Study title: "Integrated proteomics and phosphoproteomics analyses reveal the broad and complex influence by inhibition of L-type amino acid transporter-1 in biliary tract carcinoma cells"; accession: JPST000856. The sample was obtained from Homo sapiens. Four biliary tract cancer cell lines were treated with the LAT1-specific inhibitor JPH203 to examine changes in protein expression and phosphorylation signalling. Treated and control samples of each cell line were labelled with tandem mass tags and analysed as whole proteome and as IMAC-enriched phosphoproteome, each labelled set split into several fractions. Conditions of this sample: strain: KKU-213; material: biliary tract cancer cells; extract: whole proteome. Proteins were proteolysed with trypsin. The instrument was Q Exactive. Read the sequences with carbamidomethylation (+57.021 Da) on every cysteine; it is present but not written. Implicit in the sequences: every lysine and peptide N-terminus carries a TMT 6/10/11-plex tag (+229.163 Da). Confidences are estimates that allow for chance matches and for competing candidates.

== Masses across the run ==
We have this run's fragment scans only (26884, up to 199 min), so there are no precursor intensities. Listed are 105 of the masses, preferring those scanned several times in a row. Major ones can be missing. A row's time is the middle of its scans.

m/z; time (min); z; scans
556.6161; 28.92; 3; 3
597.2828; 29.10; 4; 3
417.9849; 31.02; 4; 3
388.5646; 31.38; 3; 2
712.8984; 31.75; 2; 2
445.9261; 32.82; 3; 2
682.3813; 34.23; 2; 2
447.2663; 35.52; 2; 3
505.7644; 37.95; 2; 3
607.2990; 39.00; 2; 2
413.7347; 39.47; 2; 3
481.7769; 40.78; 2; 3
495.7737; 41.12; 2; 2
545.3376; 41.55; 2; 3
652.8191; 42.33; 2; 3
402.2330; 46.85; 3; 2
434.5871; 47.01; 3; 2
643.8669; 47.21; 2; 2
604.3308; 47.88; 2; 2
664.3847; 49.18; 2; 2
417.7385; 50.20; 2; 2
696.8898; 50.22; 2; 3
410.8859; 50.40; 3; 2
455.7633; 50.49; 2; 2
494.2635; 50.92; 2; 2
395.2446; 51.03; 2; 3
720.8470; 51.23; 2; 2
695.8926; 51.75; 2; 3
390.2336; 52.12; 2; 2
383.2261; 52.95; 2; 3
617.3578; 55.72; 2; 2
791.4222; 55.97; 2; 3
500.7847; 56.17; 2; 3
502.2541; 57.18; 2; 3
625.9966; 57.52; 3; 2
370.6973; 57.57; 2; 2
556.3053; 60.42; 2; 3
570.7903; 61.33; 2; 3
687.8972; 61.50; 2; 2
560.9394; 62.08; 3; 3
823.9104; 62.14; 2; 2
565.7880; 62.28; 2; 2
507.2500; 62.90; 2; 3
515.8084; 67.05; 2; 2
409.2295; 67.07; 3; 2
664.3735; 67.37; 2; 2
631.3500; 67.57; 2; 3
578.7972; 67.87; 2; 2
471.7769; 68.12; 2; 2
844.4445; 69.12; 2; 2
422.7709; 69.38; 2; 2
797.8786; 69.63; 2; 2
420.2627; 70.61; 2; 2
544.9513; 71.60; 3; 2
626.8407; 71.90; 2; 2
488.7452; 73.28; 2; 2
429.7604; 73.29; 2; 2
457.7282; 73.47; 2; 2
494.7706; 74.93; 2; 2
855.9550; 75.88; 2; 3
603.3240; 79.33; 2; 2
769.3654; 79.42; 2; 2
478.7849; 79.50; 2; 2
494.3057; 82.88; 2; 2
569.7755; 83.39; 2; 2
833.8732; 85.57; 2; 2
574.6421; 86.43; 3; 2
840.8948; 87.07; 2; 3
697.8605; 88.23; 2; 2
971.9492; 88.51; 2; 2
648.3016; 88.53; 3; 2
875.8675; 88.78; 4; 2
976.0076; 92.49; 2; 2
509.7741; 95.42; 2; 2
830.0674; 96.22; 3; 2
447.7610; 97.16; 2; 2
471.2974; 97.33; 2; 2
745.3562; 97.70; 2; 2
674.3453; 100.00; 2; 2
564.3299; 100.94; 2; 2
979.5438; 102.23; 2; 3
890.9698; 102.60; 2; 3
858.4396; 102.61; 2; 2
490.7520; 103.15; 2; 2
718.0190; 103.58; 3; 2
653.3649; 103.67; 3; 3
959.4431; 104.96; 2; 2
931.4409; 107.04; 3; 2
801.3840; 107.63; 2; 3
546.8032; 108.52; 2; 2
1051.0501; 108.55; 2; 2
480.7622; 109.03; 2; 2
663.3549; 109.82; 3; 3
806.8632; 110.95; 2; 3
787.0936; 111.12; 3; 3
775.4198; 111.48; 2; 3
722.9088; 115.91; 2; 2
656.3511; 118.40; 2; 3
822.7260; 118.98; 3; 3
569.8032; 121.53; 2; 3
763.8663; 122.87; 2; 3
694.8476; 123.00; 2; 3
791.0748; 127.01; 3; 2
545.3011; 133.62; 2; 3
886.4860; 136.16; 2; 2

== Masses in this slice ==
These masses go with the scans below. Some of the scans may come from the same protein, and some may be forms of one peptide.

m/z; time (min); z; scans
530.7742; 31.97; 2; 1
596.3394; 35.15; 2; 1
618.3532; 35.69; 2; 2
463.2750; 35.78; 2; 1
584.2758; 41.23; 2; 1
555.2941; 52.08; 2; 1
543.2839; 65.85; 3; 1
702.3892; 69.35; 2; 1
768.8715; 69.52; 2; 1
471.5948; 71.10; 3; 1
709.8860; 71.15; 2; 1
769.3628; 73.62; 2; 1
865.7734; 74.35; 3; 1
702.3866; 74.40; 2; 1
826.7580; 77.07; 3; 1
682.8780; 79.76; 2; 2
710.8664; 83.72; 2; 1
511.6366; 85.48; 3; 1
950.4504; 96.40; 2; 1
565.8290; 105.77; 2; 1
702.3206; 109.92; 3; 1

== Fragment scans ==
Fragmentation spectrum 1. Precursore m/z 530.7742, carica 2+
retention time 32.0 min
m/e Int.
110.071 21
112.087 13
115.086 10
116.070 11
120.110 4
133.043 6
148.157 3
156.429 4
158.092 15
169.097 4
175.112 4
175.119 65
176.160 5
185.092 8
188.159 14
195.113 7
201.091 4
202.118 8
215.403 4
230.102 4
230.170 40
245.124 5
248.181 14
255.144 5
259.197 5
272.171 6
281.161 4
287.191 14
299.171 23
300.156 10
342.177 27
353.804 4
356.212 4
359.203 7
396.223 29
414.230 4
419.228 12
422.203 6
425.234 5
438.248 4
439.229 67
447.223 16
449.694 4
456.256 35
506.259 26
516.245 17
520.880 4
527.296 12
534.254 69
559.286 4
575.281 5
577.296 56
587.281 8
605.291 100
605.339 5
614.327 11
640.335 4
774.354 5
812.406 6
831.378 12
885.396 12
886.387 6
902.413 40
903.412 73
Proposed peptide: GCSAPPSR 0.99
From: Zinc finger HIT domain-containing protein 2 (ZNHIT2, Q9UHR6)
Assignments: 175.12: y1, 359.20: y3, 456.26: y4, 527.30: y5, 614.33: y6, 774.35: y7, 287.19: b1, 447.22: b2, 534.25: b3, 605.29: b4, 158.09: y1-NH3, 245.12: y2-NH3, 342.18: y3-NH3, 438.25: y4-H2O, 439.23: y4-NH3, 255.14: y5-H2O++, 516.25: b3-H2O, 587.28: b4-H2O, 259.20: a1, 419.23: a2, 506.26: a3, 577.30: a4, 169.10: internal-AP, 185.09: internal-PS, 195.11: internal-PP, 112.09: R-NH3 immonium, 133.04: C(cam) immonium, 230.17: whole tag

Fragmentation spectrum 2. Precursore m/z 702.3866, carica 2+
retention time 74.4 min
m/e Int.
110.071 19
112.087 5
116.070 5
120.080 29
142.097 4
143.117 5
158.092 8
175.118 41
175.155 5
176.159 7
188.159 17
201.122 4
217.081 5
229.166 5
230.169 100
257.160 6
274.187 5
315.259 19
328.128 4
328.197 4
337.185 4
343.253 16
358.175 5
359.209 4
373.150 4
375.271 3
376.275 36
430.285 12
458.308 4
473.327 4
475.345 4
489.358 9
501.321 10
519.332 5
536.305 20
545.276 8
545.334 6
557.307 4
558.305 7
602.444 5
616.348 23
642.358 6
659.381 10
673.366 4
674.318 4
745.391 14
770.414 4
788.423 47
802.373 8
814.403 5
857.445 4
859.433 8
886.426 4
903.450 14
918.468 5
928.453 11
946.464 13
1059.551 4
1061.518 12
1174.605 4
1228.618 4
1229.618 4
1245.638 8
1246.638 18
Proposed peptide: ISAN(deam)ENSLAVR 0.99
From: LIM domain and actin-binding protein 1 (LIMA1, Q9UHB6)
Assignments: 175.12: y1, 274.19: y2, 458.31: y4, 545.33: y5, 659.38: y6, 788.42: y7, 903.45: y8, 1061.52: y10, 343.25: b1, 430.29: b2, 501.32: b3, 616.35: b4, 745.39: b5, 859.43: b6, 946.46: b7, 1059.55: b8, 158.09: y1-NH3, 257.16: y2-NH3, 328.20: y3-NH3, 642.36: y6-NH3, 770.41: y7-H2O, 886.43: y8-NH3, 928.45: b7-H2O, 315.26: a1, 473.33: a3, 918.47: a7, 201.12: internal-SL, 112.09: R-NH3 immonium, 230.17: whole tag

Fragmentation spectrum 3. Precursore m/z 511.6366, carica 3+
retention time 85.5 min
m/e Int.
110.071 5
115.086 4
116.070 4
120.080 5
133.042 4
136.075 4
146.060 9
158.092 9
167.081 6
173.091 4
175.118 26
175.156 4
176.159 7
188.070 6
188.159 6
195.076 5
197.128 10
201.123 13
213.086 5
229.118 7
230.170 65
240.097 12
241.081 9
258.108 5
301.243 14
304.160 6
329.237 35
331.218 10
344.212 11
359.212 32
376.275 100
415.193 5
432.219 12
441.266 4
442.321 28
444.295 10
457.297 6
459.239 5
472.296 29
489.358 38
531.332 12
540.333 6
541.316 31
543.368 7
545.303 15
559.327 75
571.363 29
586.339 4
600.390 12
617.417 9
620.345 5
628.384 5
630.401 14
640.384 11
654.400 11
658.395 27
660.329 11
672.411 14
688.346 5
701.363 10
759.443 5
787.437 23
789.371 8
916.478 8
Proposed peptide: ELSVEEQIK 0.99
From: LIM domain and actin-binding protein 1 (LIMA1, Q9UHB6)
Assignments: 376.28: y1, 489.36: y2, 617.42: y3, 359.21: b1, 472.30: b2, 559.33: b3, 658.40: b4, 787.44: b5, 916.48: b6, 600.39: y3-NH3, 541.32: b3-H2O, 640.38: b4-H2O, 331.22: a1, 531.33: a3, 630.40: a4, 759.44: a5, 201.12: internal-LS, 229.12: internal-VE, 240.10: internal-EQ-H2O, 258.11: internal-EQ, 230.17: whole tag

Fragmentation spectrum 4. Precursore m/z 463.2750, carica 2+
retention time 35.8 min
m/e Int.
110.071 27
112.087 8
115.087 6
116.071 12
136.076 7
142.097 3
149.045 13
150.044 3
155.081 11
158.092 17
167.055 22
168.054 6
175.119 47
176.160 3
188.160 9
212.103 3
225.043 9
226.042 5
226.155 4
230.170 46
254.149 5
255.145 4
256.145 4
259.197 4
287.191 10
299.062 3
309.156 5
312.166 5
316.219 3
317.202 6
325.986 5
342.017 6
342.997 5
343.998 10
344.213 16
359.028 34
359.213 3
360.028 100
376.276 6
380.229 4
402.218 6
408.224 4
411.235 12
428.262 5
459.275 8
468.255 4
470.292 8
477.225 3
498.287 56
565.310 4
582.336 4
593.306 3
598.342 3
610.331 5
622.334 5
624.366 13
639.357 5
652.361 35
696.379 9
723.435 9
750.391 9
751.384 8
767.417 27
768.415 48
Proposed peptide: GGPGPGVR 0.99
From: Protein PAXX (PAXX, Q9BUH6)
Assignments: 175.12: y1, 428.26: y4, 582.34: y6, 639.36: y7, 287.19: b1, 344.21: b2, 498.29: b4, 652.36: b6, 158.09: y1-NH3, 411.24: y4-NH3, 468.26: y5-NH3, 565.31: y6-NH3, 622.33: y7-NH3, 259.20: a1, 316.22: a2, 470.29: a4, 624.37: a6, 212.10: internal-GPG, 254.15: internal-PGV, 309.16: internal-GPGP, 408.22: internal-PGPGV, 112.09: R-NH3 immonium, 230.17: whole tag

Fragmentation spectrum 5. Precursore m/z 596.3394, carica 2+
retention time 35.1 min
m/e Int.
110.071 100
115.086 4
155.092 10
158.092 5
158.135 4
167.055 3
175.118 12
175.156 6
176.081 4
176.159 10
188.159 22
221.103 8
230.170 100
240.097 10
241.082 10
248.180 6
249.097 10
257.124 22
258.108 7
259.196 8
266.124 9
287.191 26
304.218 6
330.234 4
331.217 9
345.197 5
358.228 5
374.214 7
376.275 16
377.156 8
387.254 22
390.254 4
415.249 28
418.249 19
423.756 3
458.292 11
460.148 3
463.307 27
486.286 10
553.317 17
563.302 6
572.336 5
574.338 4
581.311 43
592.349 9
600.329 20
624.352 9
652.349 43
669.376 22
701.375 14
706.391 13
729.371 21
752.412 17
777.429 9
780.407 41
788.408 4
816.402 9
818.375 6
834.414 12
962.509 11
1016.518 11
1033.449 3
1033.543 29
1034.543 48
Proposed peptide: GQANESK 0.99
From: Integrator complex subunit 1 (INTS1, Q8N201)
Assignments: 376.28: y1, 463.31: y2, 592.35: y3, 706.39: y4, 777.43: y5, 287.19: b1, 415.25: b2, 486.29: b3, 600.33: b4, 729.37: b5, 816.40: b6, 574.34: y3-H2O, 259.20: a1, 387.25: a2, 458.29: a3, 572.34: a4, 701.38: a5, 788.41: a6, 230.17: whole tag

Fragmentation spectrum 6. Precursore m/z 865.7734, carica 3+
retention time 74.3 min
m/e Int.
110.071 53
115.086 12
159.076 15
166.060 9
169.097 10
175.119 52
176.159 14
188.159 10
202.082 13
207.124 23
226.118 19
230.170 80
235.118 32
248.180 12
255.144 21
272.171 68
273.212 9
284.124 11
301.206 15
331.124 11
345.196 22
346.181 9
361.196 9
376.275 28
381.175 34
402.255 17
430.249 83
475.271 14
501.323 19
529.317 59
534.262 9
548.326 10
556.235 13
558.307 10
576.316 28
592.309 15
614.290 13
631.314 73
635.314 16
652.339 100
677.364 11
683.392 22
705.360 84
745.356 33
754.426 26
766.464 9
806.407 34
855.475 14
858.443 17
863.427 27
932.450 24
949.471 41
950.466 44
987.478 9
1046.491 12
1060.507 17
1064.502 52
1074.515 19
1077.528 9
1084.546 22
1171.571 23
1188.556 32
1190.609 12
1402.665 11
Proposed peptide: AEVPGATGGDSPHLQPAEPPGEPR 0.99
From: Myelin expression factor 2 (MYEF2, Q9P2K5)
Assignments: 175.12: y1, 272.17: y2, 652.34: y6, 949.47: y9, 1077.53: y10, 1190.61: y11, 301.21: b1, 430.25: b2, 529.32: b3, 683.39: b5, 754.43: b6, 855.48: b7, 1084.55: b10, 1171.57: b11, 255.14: y2-NH3, 635.31: y6-NH3, 932.45: y9-NH3, 1060.51: y10-NH3, 1074.52: y22-H2O++, 273.21: a1, 402.26: a2, 501.32: a3, 159.08: internal-TG, 169.10: internal-PA, 207.12: internal-PH-CO, 226.12: internal-QP, 235.12: internal-PH, 284.12: internal-PGE, 331.12: internal-TGGD, 381.18: internal-EPPG, 110.07: H immonium, 230.17: whole tag

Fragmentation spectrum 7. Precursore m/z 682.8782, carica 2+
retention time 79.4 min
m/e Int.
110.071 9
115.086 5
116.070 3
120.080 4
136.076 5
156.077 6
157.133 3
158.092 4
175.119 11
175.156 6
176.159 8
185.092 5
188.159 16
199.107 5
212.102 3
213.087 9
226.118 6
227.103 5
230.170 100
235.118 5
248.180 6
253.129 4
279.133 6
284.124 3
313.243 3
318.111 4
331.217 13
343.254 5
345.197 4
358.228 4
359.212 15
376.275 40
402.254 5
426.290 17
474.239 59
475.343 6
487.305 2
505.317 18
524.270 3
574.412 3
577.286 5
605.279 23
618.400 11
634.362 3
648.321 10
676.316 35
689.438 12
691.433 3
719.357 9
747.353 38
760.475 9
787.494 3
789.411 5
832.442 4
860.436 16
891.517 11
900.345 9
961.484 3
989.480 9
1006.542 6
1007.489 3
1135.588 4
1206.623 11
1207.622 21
Proposed peptide: EDMAALEK 0.99
From: Tubulin alpha-1A chain (TUBA1A, Q71U36) (or a close relative)
Assignments: 376.28: y1, 505.32: y2, 618.40: y3, 689.44: y4, 760.48: y5, 891.52: y6, 1006.54: y7, 359.21: b1, 474.24: b2, 605.28: b3, 676.32: b4, 747.35: b5, 860.44: b6, 989.48: b7, 487.31: y2-H2O, 331.22: a1, 577.29: a3, 648.32: a4, 719.36: a5, 832.44: a6, 961.48: a7, 318.11: internal-DMA, 230.17: whole tag

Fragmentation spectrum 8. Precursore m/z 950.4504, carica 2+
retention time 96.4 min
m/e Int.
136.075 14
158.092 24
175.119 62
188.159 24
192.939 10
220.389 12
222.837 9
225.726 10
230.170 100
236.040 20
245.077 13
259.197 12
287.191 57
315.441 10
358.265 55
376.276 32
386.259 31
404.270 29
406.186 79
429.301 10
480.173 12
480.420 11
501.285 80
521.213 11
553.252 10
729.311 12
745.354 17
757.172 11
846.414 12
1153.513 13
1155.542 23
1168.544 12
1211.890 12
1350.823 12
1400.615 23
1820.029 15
Proposed peptide: GVN(deam)EDTYSGILDCAR 0.99
From: Mitochondrial glutamate carrier 1 (SLC25A22, Q9H936)
Assignments: 175.12: y1, 406.19: y3, 521.21: y4, 1155.54: y10, 287.19: b1, 386.26: b2, 501.29: b3, 745.35: b5, 1153.51: b9, 158.09: y1-NH3, 259.20: a1, 358.27: a2, 245.08: internal-N(deam)E, 136.08: Y immonium, 230.17: whole tag

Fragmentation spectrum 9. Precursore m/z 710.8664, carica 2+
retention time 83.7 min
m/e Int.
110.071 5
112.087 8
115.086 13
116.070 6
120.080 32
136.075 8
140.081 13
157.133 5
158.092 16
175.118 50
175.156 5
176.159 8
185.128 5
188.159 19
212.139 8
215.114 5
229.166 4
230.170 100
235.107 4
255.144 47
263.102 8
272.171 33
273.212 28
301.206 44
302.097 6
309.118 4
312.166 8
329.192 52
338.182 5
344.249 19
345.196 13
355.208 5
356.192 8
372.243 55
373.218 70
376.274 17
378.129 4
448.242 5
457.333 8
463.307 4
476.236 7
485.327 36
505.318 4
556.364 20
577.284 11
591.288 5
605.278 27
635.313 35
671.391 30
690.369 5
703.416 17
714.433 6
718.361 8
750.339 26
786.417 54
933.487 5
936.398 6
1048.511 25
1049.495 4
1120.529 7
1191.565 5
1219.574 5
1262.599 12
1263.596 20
Proposed peptide: AALADDFDTPR 0.99
From: Probable cysteine--tRNA ligase, mitochondrial (CARS2, Q9HA77)
Assignments: 175.12: y1, 272.17: y2, 373.22: y3, 635.31: y5, 750.34: y6, 936.40: y8, 1049.50: y9, 1120.53: y10, 301.21: b1, 372.24: b2, 485.33: b3, 556.36: b4, 671.39: b5, 786.42: b6, 933.49: b7, 1048.51: b8, 158.09: y1-NH3, 255.14: y2-NH3, 355.21: y3-H2O, 356.19: y3-NH3, 273.21: a1, 344.25: a2, 457.33: a3, 157.13: internal-AL-CO, 185.13: internal-AL, 235.11: internal-DF-CO, 263.10: internal-DF, 302.10: internal-ADD, 378.13: internal-DDF, 112.09: R-NH3 immonium, 120.08: F immonium, 230.17: whole tag

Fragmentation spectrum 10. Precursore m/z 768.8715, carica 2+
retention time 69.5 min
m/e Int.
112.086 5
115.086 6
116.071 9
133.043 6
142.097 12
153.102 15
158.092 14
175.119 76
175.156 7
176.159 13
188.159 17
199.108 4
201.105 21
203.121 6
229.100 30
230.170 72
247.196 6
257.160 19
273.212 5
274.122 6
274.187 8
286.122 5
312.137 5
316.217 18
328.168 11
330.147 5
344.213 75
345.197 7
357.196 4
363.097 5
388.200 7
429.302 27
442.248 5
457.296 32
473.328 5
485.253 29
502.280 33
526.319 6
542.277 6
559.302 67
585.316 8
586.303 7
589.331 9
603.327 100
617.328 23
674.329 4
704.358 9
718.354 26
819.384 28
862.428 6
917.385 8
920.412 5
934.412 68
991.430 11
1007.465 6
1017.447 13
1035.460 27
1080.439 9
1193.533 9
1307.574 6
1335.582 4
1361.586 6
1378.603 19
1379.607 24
Proposed peptide: NLCSDDTPMVR 0.99
From: Serine/threonine-protein phosphatase 2A 65 kDa regulatory subunit A alpha isoform (PPP2R1A, P30153)
Assignments: 175.12: y1, 274.19: y2, 502.28: y4, 603.33: y5, 718.35: y6, 920.41: y8, 1080.44: y9, 1193.53: y10, 344.21: b1, 457.30: b2, 617.33: b3, 704.36: b4, 819.38: b5, 934.41: b6, 1035.46: b7, 158.09: y1-NH3, 257.16: y2-NH3, 388.20: y3-NH3, 485.25: y4-NH3, 585.32: y5-H2O, 586.30: y5-NH3, 917.39: b6-NH3, 1017.45: b7-H2O, 316.22: a1, 429.30: a2, 589.33: a3, 1007.47: a7, 199.11: internal-TP, 201.11: internal-PM-CO, 229.10: internal-PM, 274.12: internal-LC, 312.14: internal-TPM-H2O, 328.17: internal-PMV, 330.15: internal-TPM, 363.10: internal-CSD, 112.09: R-NH3 immonium, 133.04: C(cam) immonium, 230.17: whole tag

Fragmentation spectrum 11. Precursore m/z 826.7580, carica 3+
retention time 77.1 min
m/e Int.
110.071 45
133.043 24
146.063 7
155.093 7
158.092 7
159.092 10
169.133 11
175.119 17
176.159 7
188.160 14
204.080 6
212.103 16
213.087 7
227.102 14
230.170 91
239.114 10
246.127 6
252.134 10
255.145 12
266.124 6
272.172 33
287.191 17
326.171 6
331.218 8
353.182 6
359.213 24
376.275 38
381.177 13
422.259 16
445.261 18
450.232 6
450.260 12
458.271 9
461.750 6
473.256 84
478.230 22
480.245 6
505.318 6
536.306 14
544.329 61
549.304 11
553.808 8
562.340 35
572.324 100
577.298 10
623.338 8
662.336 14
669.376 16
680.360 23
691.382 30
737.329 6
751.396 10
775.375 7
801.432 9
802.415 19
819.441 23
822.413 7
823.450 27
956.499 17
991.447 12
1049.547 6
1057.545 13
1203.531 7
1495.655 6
Proposed peptide: ENVPPGPEVCITHQEGEK 0.99
From: LIM domain and actin-binding protein 1 (LIMA1, Q9UHB6)
Assignments: 376.28: y1, 505.32: y2, 562.34: y3, 691.38: y4, 819.44: y5, 956.50: y6, 1057.55: y7, 359.21: b1, 473.26: b2, 572.32: b3, 669.38: b4, 823.45: b6, 1049.55: b8, 801.43: y5-H2O, 802.42: y5-NH3, 331.22: a1, 445.26: a2, 544.33: a3, 227.10: internal-PE, 239.11: internal-TH, 252.13: internal-PPG, 266.12: internal-HQ, 326.17: internal-PEV, 381.18: internal-PGPE, 478.23: internal-PPGPE, 480.25: internal-PGPEV, 577.30: internal-PPGPEV, 110.07: H immonium, 133.04: C(cam) immonium, 230.17: whole tag

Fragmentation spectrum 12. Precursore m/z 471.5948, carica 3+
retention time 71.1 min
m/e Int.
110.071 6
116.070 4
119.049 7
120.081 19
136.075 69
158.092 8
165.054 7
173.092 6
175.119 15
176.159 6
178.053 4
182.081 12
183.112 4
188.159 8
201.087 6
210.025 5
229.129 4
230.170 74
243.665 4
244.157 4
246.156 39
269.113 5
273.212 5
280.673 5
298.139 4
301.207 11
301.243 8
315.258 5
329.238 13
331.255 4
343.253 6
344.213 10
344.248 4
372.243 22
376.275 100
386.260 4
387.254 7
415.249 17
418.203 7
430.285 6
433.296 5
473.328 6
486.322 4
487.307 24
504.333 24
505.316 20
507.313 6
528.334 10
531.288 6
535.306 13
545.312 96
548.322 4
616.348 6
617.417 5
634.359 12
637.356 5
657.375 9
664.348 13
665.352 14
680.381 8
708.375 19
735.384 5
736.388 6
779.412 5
Proposed peptide: VTDYAEEK 0.99
From: Huntingtin-interacting protein K (HYPK, Q9NX55)
Assignments: 376.28: y1, 505.32: y2, 634.36: y3, 329.24: b1, 430.29: b2, 545.31: b3, 708.38: b4, 779.41: b5, 487.31: y2-H2O, 244.16: y2-H2O++, 616.35: y3-H2O, 301.24: a1, 680.38: a4, 173.09: internal-AE-CO, 201.09: internal-AE, 136.08: Y immonium, 230.17: whole tag

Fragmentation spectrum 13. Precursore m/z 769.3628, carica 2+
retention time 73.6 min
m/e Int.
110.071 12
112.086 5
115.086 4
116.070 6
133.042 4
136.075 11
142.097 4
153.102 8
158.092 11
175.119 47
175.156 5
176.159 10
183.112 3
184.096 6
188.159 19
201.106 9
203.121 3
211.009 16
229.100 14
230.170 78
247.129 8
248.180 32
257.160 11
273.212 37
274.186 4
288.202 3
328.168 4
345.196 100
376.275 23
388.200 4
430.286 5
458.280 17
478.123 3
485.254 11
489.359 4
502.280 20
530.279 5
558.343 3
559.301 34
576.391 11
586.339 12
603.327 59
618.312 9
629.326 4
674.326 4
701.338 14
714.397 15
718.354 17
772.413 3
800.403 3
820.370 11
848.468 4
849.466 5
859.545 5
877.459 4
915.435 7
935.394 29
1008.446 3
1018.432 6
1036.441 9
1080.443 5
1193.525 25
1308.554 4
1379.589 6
Against scan 10, the neutral mass is about 0.98 Da heavier. The peaks in common include that scan's y1, y2, y4, y5, y6, y9 and y10. Moved by the same mass: that scan's b1 to 345.20, b2 to 458.28, b3 to 618.31, b5 to 820.37, b6 to 935.39.
Proposed peptide: N(deam)LCSDDTPMVR 0.99
From: Serine/threonine-protein phosphatase 2A 65 kDa regulatory subunit A alpha isoform (PPP2R1A, P30153)
Assignments: 175.12: y1, 274.19: y2, 502.28: y4, 603.33: y5, 718.35: y6, 1080.44: y9, 1193.53: y10, 345.20: b1, 458.28: b2, 618.31: b3, 820.37: b5, 935.39: b6, 1036.44: b7, 158.09: y1-NH3, 257.16: y2-NH3, 388.20: y3-NH3, 485.25: y4-NH3, 1018.43: b7-H2O, 430.29: a2, 1008.45: a7, 201.11: internal-PM-CO, 229.10: internal-PM, 328.17: internal-PMV, 478.12: internal-CSDD, 112.09: R-NH3 immonium, 133.04: C(cam) immonium, 230.17: whole tag

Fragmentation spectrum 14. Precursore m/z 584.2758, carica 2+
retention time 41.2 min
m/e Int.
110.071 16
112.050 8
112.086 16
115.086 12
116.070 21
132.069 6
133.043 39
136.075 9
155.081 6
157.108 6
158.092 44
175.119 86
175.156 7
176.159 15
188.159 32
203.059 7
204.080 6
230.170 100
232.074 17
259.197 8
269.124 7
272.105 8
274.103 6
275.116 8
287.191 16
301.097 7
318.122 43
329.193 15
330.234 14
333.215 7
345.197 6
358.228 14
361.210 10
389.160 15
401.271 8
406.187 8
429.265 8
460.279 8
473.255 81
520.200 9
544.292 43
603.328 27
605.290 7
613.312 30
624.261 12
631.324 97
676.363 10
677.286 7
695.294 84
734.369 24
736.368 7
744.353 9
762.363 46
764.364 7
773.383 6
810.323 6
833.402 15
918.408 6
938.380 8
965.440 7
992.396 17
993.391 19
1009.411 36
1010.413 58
Proposed peptide: GADASMACR 0.99
From: Integrator complex subunit 1 (INTS1, Q8N201)
Assignments: 175.12: y1, 406.19: y3, 624.26: y5, 695.29: y6, 810.32: y7, 287.19: b1, 358.23: b2, 473.26: b3, 544.29: b4, 631.32: b5, 762.36: b6, 833.40: b7, 157.11: y1-H2O, 158.09: y1-NH3, 318.12: y2-NH3, 389.16: y3-NH3, 520.20: y4-NH3, 677.29: y6-H2O, 613.31: b5-H2O, 744.35: b6-H2O, 259.20: a1, 330.23: a2, 603.33: a5, 734.37: a6, 204.08: internal-AC-CO, 232.07: internal-AC, 274.10: internal-DAS, 112.09: R-NH3 immonium, 133.04: C(cam) immonium, 230.17: whole tag

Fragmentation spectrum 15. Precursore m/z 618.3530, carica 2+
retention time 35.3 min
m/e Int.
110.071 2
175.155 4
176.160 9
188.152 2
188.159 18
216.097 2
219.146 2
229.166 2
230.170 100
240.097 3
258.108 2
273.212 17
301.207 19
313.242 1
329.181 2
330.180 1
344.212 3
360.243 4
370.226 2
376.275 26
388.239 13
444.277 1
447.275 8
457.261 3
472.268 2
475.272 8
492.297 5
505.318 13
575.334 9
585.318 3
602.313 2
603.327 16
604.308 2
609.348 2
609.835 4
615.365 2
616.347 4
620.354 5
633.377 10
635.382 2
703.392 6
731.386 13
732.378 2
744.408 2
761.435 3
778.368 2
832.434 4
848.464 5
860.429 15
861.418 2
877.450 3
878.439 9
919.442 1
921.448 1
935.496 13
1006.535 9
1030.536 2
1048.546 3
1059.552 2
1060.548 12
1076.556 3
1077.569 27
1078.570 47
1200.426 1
Proposed peptide: ASSQQEK 0.99
From: LIM domain and actin-binding protein 1 (LIMA1, Q9UHB6)
Assignments: 376.28: y1, 505.32: y2, 633.38: y3, 761.44: y4, 848.46: y5, 935.50: y6, 301.21: b1, 388.24: b2, 475.27: b3, 603.33: b4, 731.39: b5, 860.43: b6, 615.37: y3-H2O, 616.35: y3-NH3, 744.41: y4-NH3, 370.23: b2-H2O, 457.26: b3-H2O, 585.32: b4-H2O, 273.21: a1, 360.24: a2, 447.28: a3, 575.33: a4, 703.39: a5, 832.43: a6, 609.35: parent-H2O++, 609.84: parent-NH3++, 230.17: whole tag

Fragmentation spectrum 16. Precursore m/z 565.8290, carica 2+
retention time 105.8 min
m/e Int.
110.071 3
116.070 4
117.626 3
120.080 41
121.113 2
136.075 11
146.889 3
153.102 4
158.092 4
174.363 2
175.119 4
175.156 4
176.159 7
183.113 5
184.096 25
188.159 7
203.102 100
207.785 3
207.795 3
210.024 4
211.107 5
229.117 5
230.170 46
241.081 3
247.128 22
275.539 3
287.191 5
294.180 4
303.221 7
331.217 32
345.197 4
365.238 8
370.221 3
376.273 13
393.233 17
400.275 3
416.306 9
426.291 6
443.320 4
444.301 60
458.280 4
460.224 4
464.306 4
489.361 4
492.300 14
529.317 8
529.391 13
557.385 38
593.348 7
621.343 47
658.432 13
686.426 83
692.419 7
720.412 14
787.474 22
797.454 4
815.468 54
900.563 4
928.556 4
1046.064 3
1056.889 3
Proposed peptide: TLIEELPS 0.98
From: Zinc finger HIT domain-containing protein 2 (ZNHIT2, Q9UHR6)
Assignments: 203.10: y2, 331.22: b1, 444.30: b2, 557.39: b3, 686.43: b4, 815.47: b5, 928.56: b6, 426.29: b2-H2O, 797.45: b5-H2O, 303.22: a1, 416.31: a2, 529.39: a3, 658.43: a4, 787.47: a5, 900.56: a6, 230.17: whole tag

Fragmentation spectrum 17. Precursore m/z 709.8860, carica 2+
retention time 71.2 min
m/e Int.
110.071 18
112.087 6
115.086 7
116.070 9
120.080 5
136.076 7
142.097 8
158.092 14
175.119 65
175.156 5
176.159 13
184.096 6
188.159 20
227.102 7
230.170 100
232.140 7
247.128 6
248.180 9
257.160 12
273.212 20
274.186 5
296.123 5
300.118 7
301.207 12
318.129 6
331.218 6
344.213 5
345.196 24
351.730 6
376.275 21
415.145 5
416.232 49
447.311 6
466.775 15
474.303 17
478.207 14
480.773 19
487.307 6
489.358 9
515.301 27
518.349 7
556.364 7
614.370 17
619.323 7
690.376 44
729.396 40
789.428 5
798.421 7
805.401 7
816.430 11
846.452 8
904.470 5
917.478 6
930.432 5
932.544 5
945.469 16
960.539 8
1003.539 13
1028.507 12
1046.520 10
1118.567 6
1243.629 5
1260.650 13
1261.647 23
Proposed peptide: ADVVDSETVVR 0.99
From: Epithelial splicing regulatory protein 2 (ESRP2, Q9H6T0)
Assignments: 175.12: y1, 274.19: y2, 474.30: y4, 690.38: y6, 805.40: y7, 904.47: y8, 1003.54: y9, 1118.57: y10, 301.21: b1, 416.23: b2, 515.30: b3, 614.37: b4, 729.40: b5, 816.43: b6, 945.47: b7, 1046.52: b8, 158.09: y1-NH3, 257.16: y2-NH3, 798.42: b6-H2O, 1028.51: b8-H2O, 273.21: a1, 487.31: a3, 917.48: a7, 300.12: internal-SET-H2O, 318.13: internal-SET, 112.09: R-NH3 immonium, 230.17: whole tag

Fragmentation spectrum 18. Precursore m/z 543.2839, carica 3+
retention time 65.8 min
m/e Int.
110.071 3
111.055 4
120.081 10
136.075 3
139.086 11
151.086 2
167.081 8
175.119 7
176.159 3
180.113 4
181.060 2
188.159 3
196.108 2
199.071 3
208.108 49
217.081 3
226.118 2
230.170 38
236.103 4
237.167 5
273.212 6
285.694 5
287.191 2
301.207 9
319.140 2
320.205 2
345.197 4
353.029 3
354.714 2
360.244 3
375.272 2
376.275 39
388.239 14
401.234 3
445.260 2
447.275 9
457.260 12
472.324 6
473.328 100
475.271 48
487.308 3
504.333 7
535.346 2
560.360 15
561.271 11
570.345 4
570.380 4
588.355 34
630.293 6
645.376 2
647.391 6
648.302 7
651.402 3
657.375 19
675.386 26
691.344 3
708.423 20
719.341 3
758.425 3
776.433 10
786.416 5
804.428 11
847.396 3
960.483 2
Proposed peptide: ASSLSESS(ph)PPK 0.95
From: LIM domain and actin-binding protein 1 (LIMA1, Q9UHB6)
Assignments: 376.28: y1, 473.33: y2, 237.17: y2++, 570.38: y3, 285.69: y3++, 301.21: b1, 388.24: b2, 475.27: b3, 588.36: b4, 675.39: b5, 804.43: b6, 320.21: y4-H3PO4++, 457.26: b3-H2O, 570.35: b4-H2O, 657.38: b5-H2O, 786.42: b6-H2O, 960.48: b8-H3PO4, 273.21: a1, 360.24: a2, 447.28: a3, 560.36: a4, 647.39: a5, 776.43: a6, 199.07: internal-SE-H2O, 217.08: internal-SE, 230.17: whole tag

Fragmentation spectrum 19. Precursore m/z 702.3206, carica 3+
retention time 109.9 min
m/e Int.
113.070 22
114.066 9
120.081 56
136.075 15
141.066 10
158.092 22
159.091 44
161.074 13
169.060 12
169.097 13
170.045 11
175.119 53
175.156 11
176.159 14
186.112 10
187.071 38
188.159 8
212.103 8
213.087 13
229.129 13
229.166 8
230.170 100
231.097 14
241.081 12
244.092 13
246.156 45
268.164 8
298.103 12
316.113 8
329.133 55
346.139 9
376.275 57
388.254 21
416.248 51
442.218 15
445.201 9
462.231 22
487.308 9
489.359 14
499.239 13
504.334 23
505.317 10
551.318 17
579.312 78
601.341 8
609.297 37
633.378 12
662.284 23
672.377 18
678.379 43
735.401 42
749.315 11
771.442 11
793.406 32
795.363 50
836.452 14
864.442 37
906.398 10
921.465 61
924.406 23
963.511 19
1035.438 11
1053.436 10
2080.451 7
Proposed peptide: WYVGEGMEEGEFSEAR 0.99
From: Tubulin alpha-1A chain (TUBA1A, Q71U36) (or a close relative)
Assignments: 175.12: y1, 246.16: y2, 462.23: y4, 609.30: y5, 795.36: y7, 924.41: y8, 1053.44: y9, 416.25: b1, 579.31: b2, 678.38: b3, 735.40: b4, 864.44: b5, 921.47: b6, 158.09: y1-NH3, 229.13: y2-NH3, 445.20: y4-NH3, 906.40: y8-H2O, 1035.44: y9-H2O, 388.25: a1, 551.32: a2, 836.45: a5, 169.06: internal-GE-H2O, 187.07: internal-GE, 244.09: internal-GEG, 298.10: internal-EEG-H2O, 316.11: internal-EEG, 120.08: F immonium, 136.08: Y immonium, 159.09: W immonium, 230.17: whole tag

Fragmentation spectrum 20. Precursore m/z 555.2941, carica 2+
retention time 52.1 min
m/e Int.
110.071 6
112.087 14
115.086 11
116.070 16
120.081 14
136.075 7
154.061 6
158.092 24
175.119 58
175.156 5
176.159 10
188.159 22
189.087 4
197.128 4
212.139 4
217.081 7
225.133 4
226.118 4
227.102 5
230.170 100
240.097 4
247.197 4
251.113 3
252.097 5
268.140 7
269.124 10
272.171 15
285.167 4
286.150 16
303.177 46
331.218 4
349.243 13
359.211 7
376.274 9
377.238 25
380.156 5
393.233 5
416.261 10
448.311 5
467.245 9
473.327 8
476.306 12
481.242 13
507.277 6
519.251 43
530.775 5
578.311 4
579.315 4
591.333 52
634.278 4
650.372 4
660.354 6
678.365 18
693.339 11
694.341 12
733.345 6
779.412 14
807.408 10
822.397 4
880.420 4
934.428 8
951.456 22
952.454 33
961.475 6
Proposed peptide: FVDSEQR 0.99
From: Epithelial splicing regulatory protein 2 (ESRP2, Q9H6T0)
Assignments: 175.12: y1, 303.18: y2, 519.25: y4, 634.28: y5, 733.35: y6, 377.24: b1, 476.31: b2, 591.33: b3, 678.37: b4, 807.41: b5, 158.09: y1-NH3, 285.17: y2-H2O, 286.15: y2-NH3, 660.35: b4-H2O, 349.24: a1, 448.31: a2, 650.37: a4, 779.41: a5, 189.09: internal-SE-CO, 217.08: internal-SE, 112.09: R-NH3 immonium, 120.08: F immonium, 230.17: whole tag

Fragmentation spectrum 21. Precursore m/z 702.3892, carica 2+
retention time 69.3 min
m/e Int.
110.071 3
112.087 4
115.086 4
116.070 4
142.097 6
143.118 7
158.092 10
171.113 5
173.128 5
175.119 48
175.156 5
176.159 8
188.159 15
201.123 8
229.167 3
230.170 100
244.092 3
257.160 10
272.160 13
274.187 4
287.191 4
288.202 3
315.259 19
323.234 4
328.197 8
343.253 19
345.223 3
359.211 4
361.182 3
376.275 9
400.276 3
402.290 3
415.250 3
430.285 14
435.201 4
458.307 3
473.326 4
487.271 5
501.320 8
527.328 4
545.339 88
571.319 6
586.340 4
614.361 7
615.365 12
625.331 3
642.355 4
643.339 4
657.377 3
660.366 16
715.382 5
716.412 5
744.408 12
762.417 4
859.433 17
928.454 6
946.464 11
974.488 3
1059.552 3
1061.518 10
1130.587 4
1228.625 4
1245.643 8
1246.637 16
Same precursor as scan 2, but 5 min earlier. A modification may sit on another residue here, which would move the fragments between the two sites. Recurring here: scan 2's b6, b7, b8, y1, y2, y4, y5 and y10.
Proposed peptide: ISANEN(deam)SLAVR 0.99
From: LIM domain and actin-binding protein 1 (LIMA1, Q9UHB6)
Assignments: 175.12: y1, 274.19: y2, 345.22: y3, 458.31: y4, 545.34: y5, 660.37: y6, 974.49: y9, 1061.52: y10, 343.25: b1, 430.29: b2, 501.32: b3, 615.37: b4, 744.41: b5, 859.43: b6, 946.46: b7, 1059.55: b8, 1130.59: b9, 158.09: y1-NH3, 257.16: y2-NH3, 328.20: y3-NH3, 527.33: y5-H2O, 642.36: y6-H2O, 643.34: y6-NH3, 928.45: b7-H2O, 315.26: a1, 402.29: a2, 473.33: a3, 716.41: a5, 143.12: internal-AV-CO, 171.11: internal-AV, 173.13: internal-SL-CO, 201.12: internal-SL, 244.09: internal-NE, 272.16: internal-SLA, 112.09: R-NH3 immonium, 230.17: whole tag

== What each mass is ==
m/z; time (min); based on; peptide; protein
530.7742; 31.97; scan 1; GCSAPPSR; ZNHIT2
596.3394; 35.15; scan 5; GQANESK; INTS1
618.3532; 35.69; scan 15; ASSQQEK; LIMA1
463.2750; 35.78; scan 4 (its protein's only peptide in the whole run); GGPGPGVR; PAXX (rests on one peptide)
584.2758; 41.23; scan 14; GADASMACR; INTS1
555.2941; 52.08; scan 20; FVDSEQR; ESRP2
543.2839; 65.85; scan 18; ASSLSESS(ph)PPK; LIMA1
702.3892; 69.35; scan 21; ISANEN(deam)SLAVR; LIMA1
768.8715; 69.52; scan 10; NLCSDDTPMVR; PPP2R1A
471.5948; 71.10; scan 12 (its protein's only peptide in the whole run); VTDYAEEK; HYPK (rests on one peptide)
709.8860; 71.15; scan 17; ADVVDSETVVR; ESRP2
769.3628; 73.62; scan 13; N(deam)LCSDDTPMVR; PPP2R1A
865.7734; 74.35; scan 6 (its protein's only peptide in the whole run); AEVPGATGGDSPHLQPAEPPGEPR; MYEF2 (rests on one peptide)
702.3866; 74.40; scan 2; ISAN(deam)ENSLAVR; LIMA1
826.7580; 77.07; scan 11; ENVPPGPEVCITHQEGEK; LIMA1
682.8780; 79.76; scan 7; EDMAALEK; TUBA1A (or a close relative)
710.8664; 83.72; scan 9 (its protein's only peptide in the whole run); AALADDFDTPR; CARS2 (rests on one peptide)
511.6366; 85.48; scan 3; ELSVEEQIK; LIMA1
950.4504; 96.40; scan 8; GVN(deam)EDTYSGILDCAR; SLC25A22
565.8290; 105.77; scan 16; TLIEELPS; ZNHIT2
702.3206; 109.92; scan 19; WYVGEGMEEGEFSEAR; TUBA1A (or a close relative)

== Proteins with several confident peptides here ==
- Scans 1 and 16: 2 peptides of Zinc finger HIT domain-containing protein 2 (ZNHIT2, Q9UHR6). These scans cover residues 56-63 and 396-403 of its 403 residues.
- Scans 2, 3, 11, 15, 18 and 21: 5 peptides of LIM domain and actin-binding protein 1 (LIMA1, Q9UHB6). These scans cover residues 307-335, 367-377, 512-518 and 739-747 of its 759 residues.
- Scans 5 and 14: 2 peptides of Integrator complex subunit 1 (INTS1, Q8N201). These scans cover residues 34-40 and 1859-1867 of its 2190 residues.
- Scans 7 and 19: 2 peptides of Tubulin alpha-1A chain (TUBA1A, Q71U36). These scans cover residues 407-430 of its 451 residues. Each could also come from a close relative.
- Scans 17 and 20: 2 peptides of Epithelial splicing regulatory protein 2 (ESRP2, Q9H6T0). These scans cover residues 250-260 and 305-311 of its 727 residues.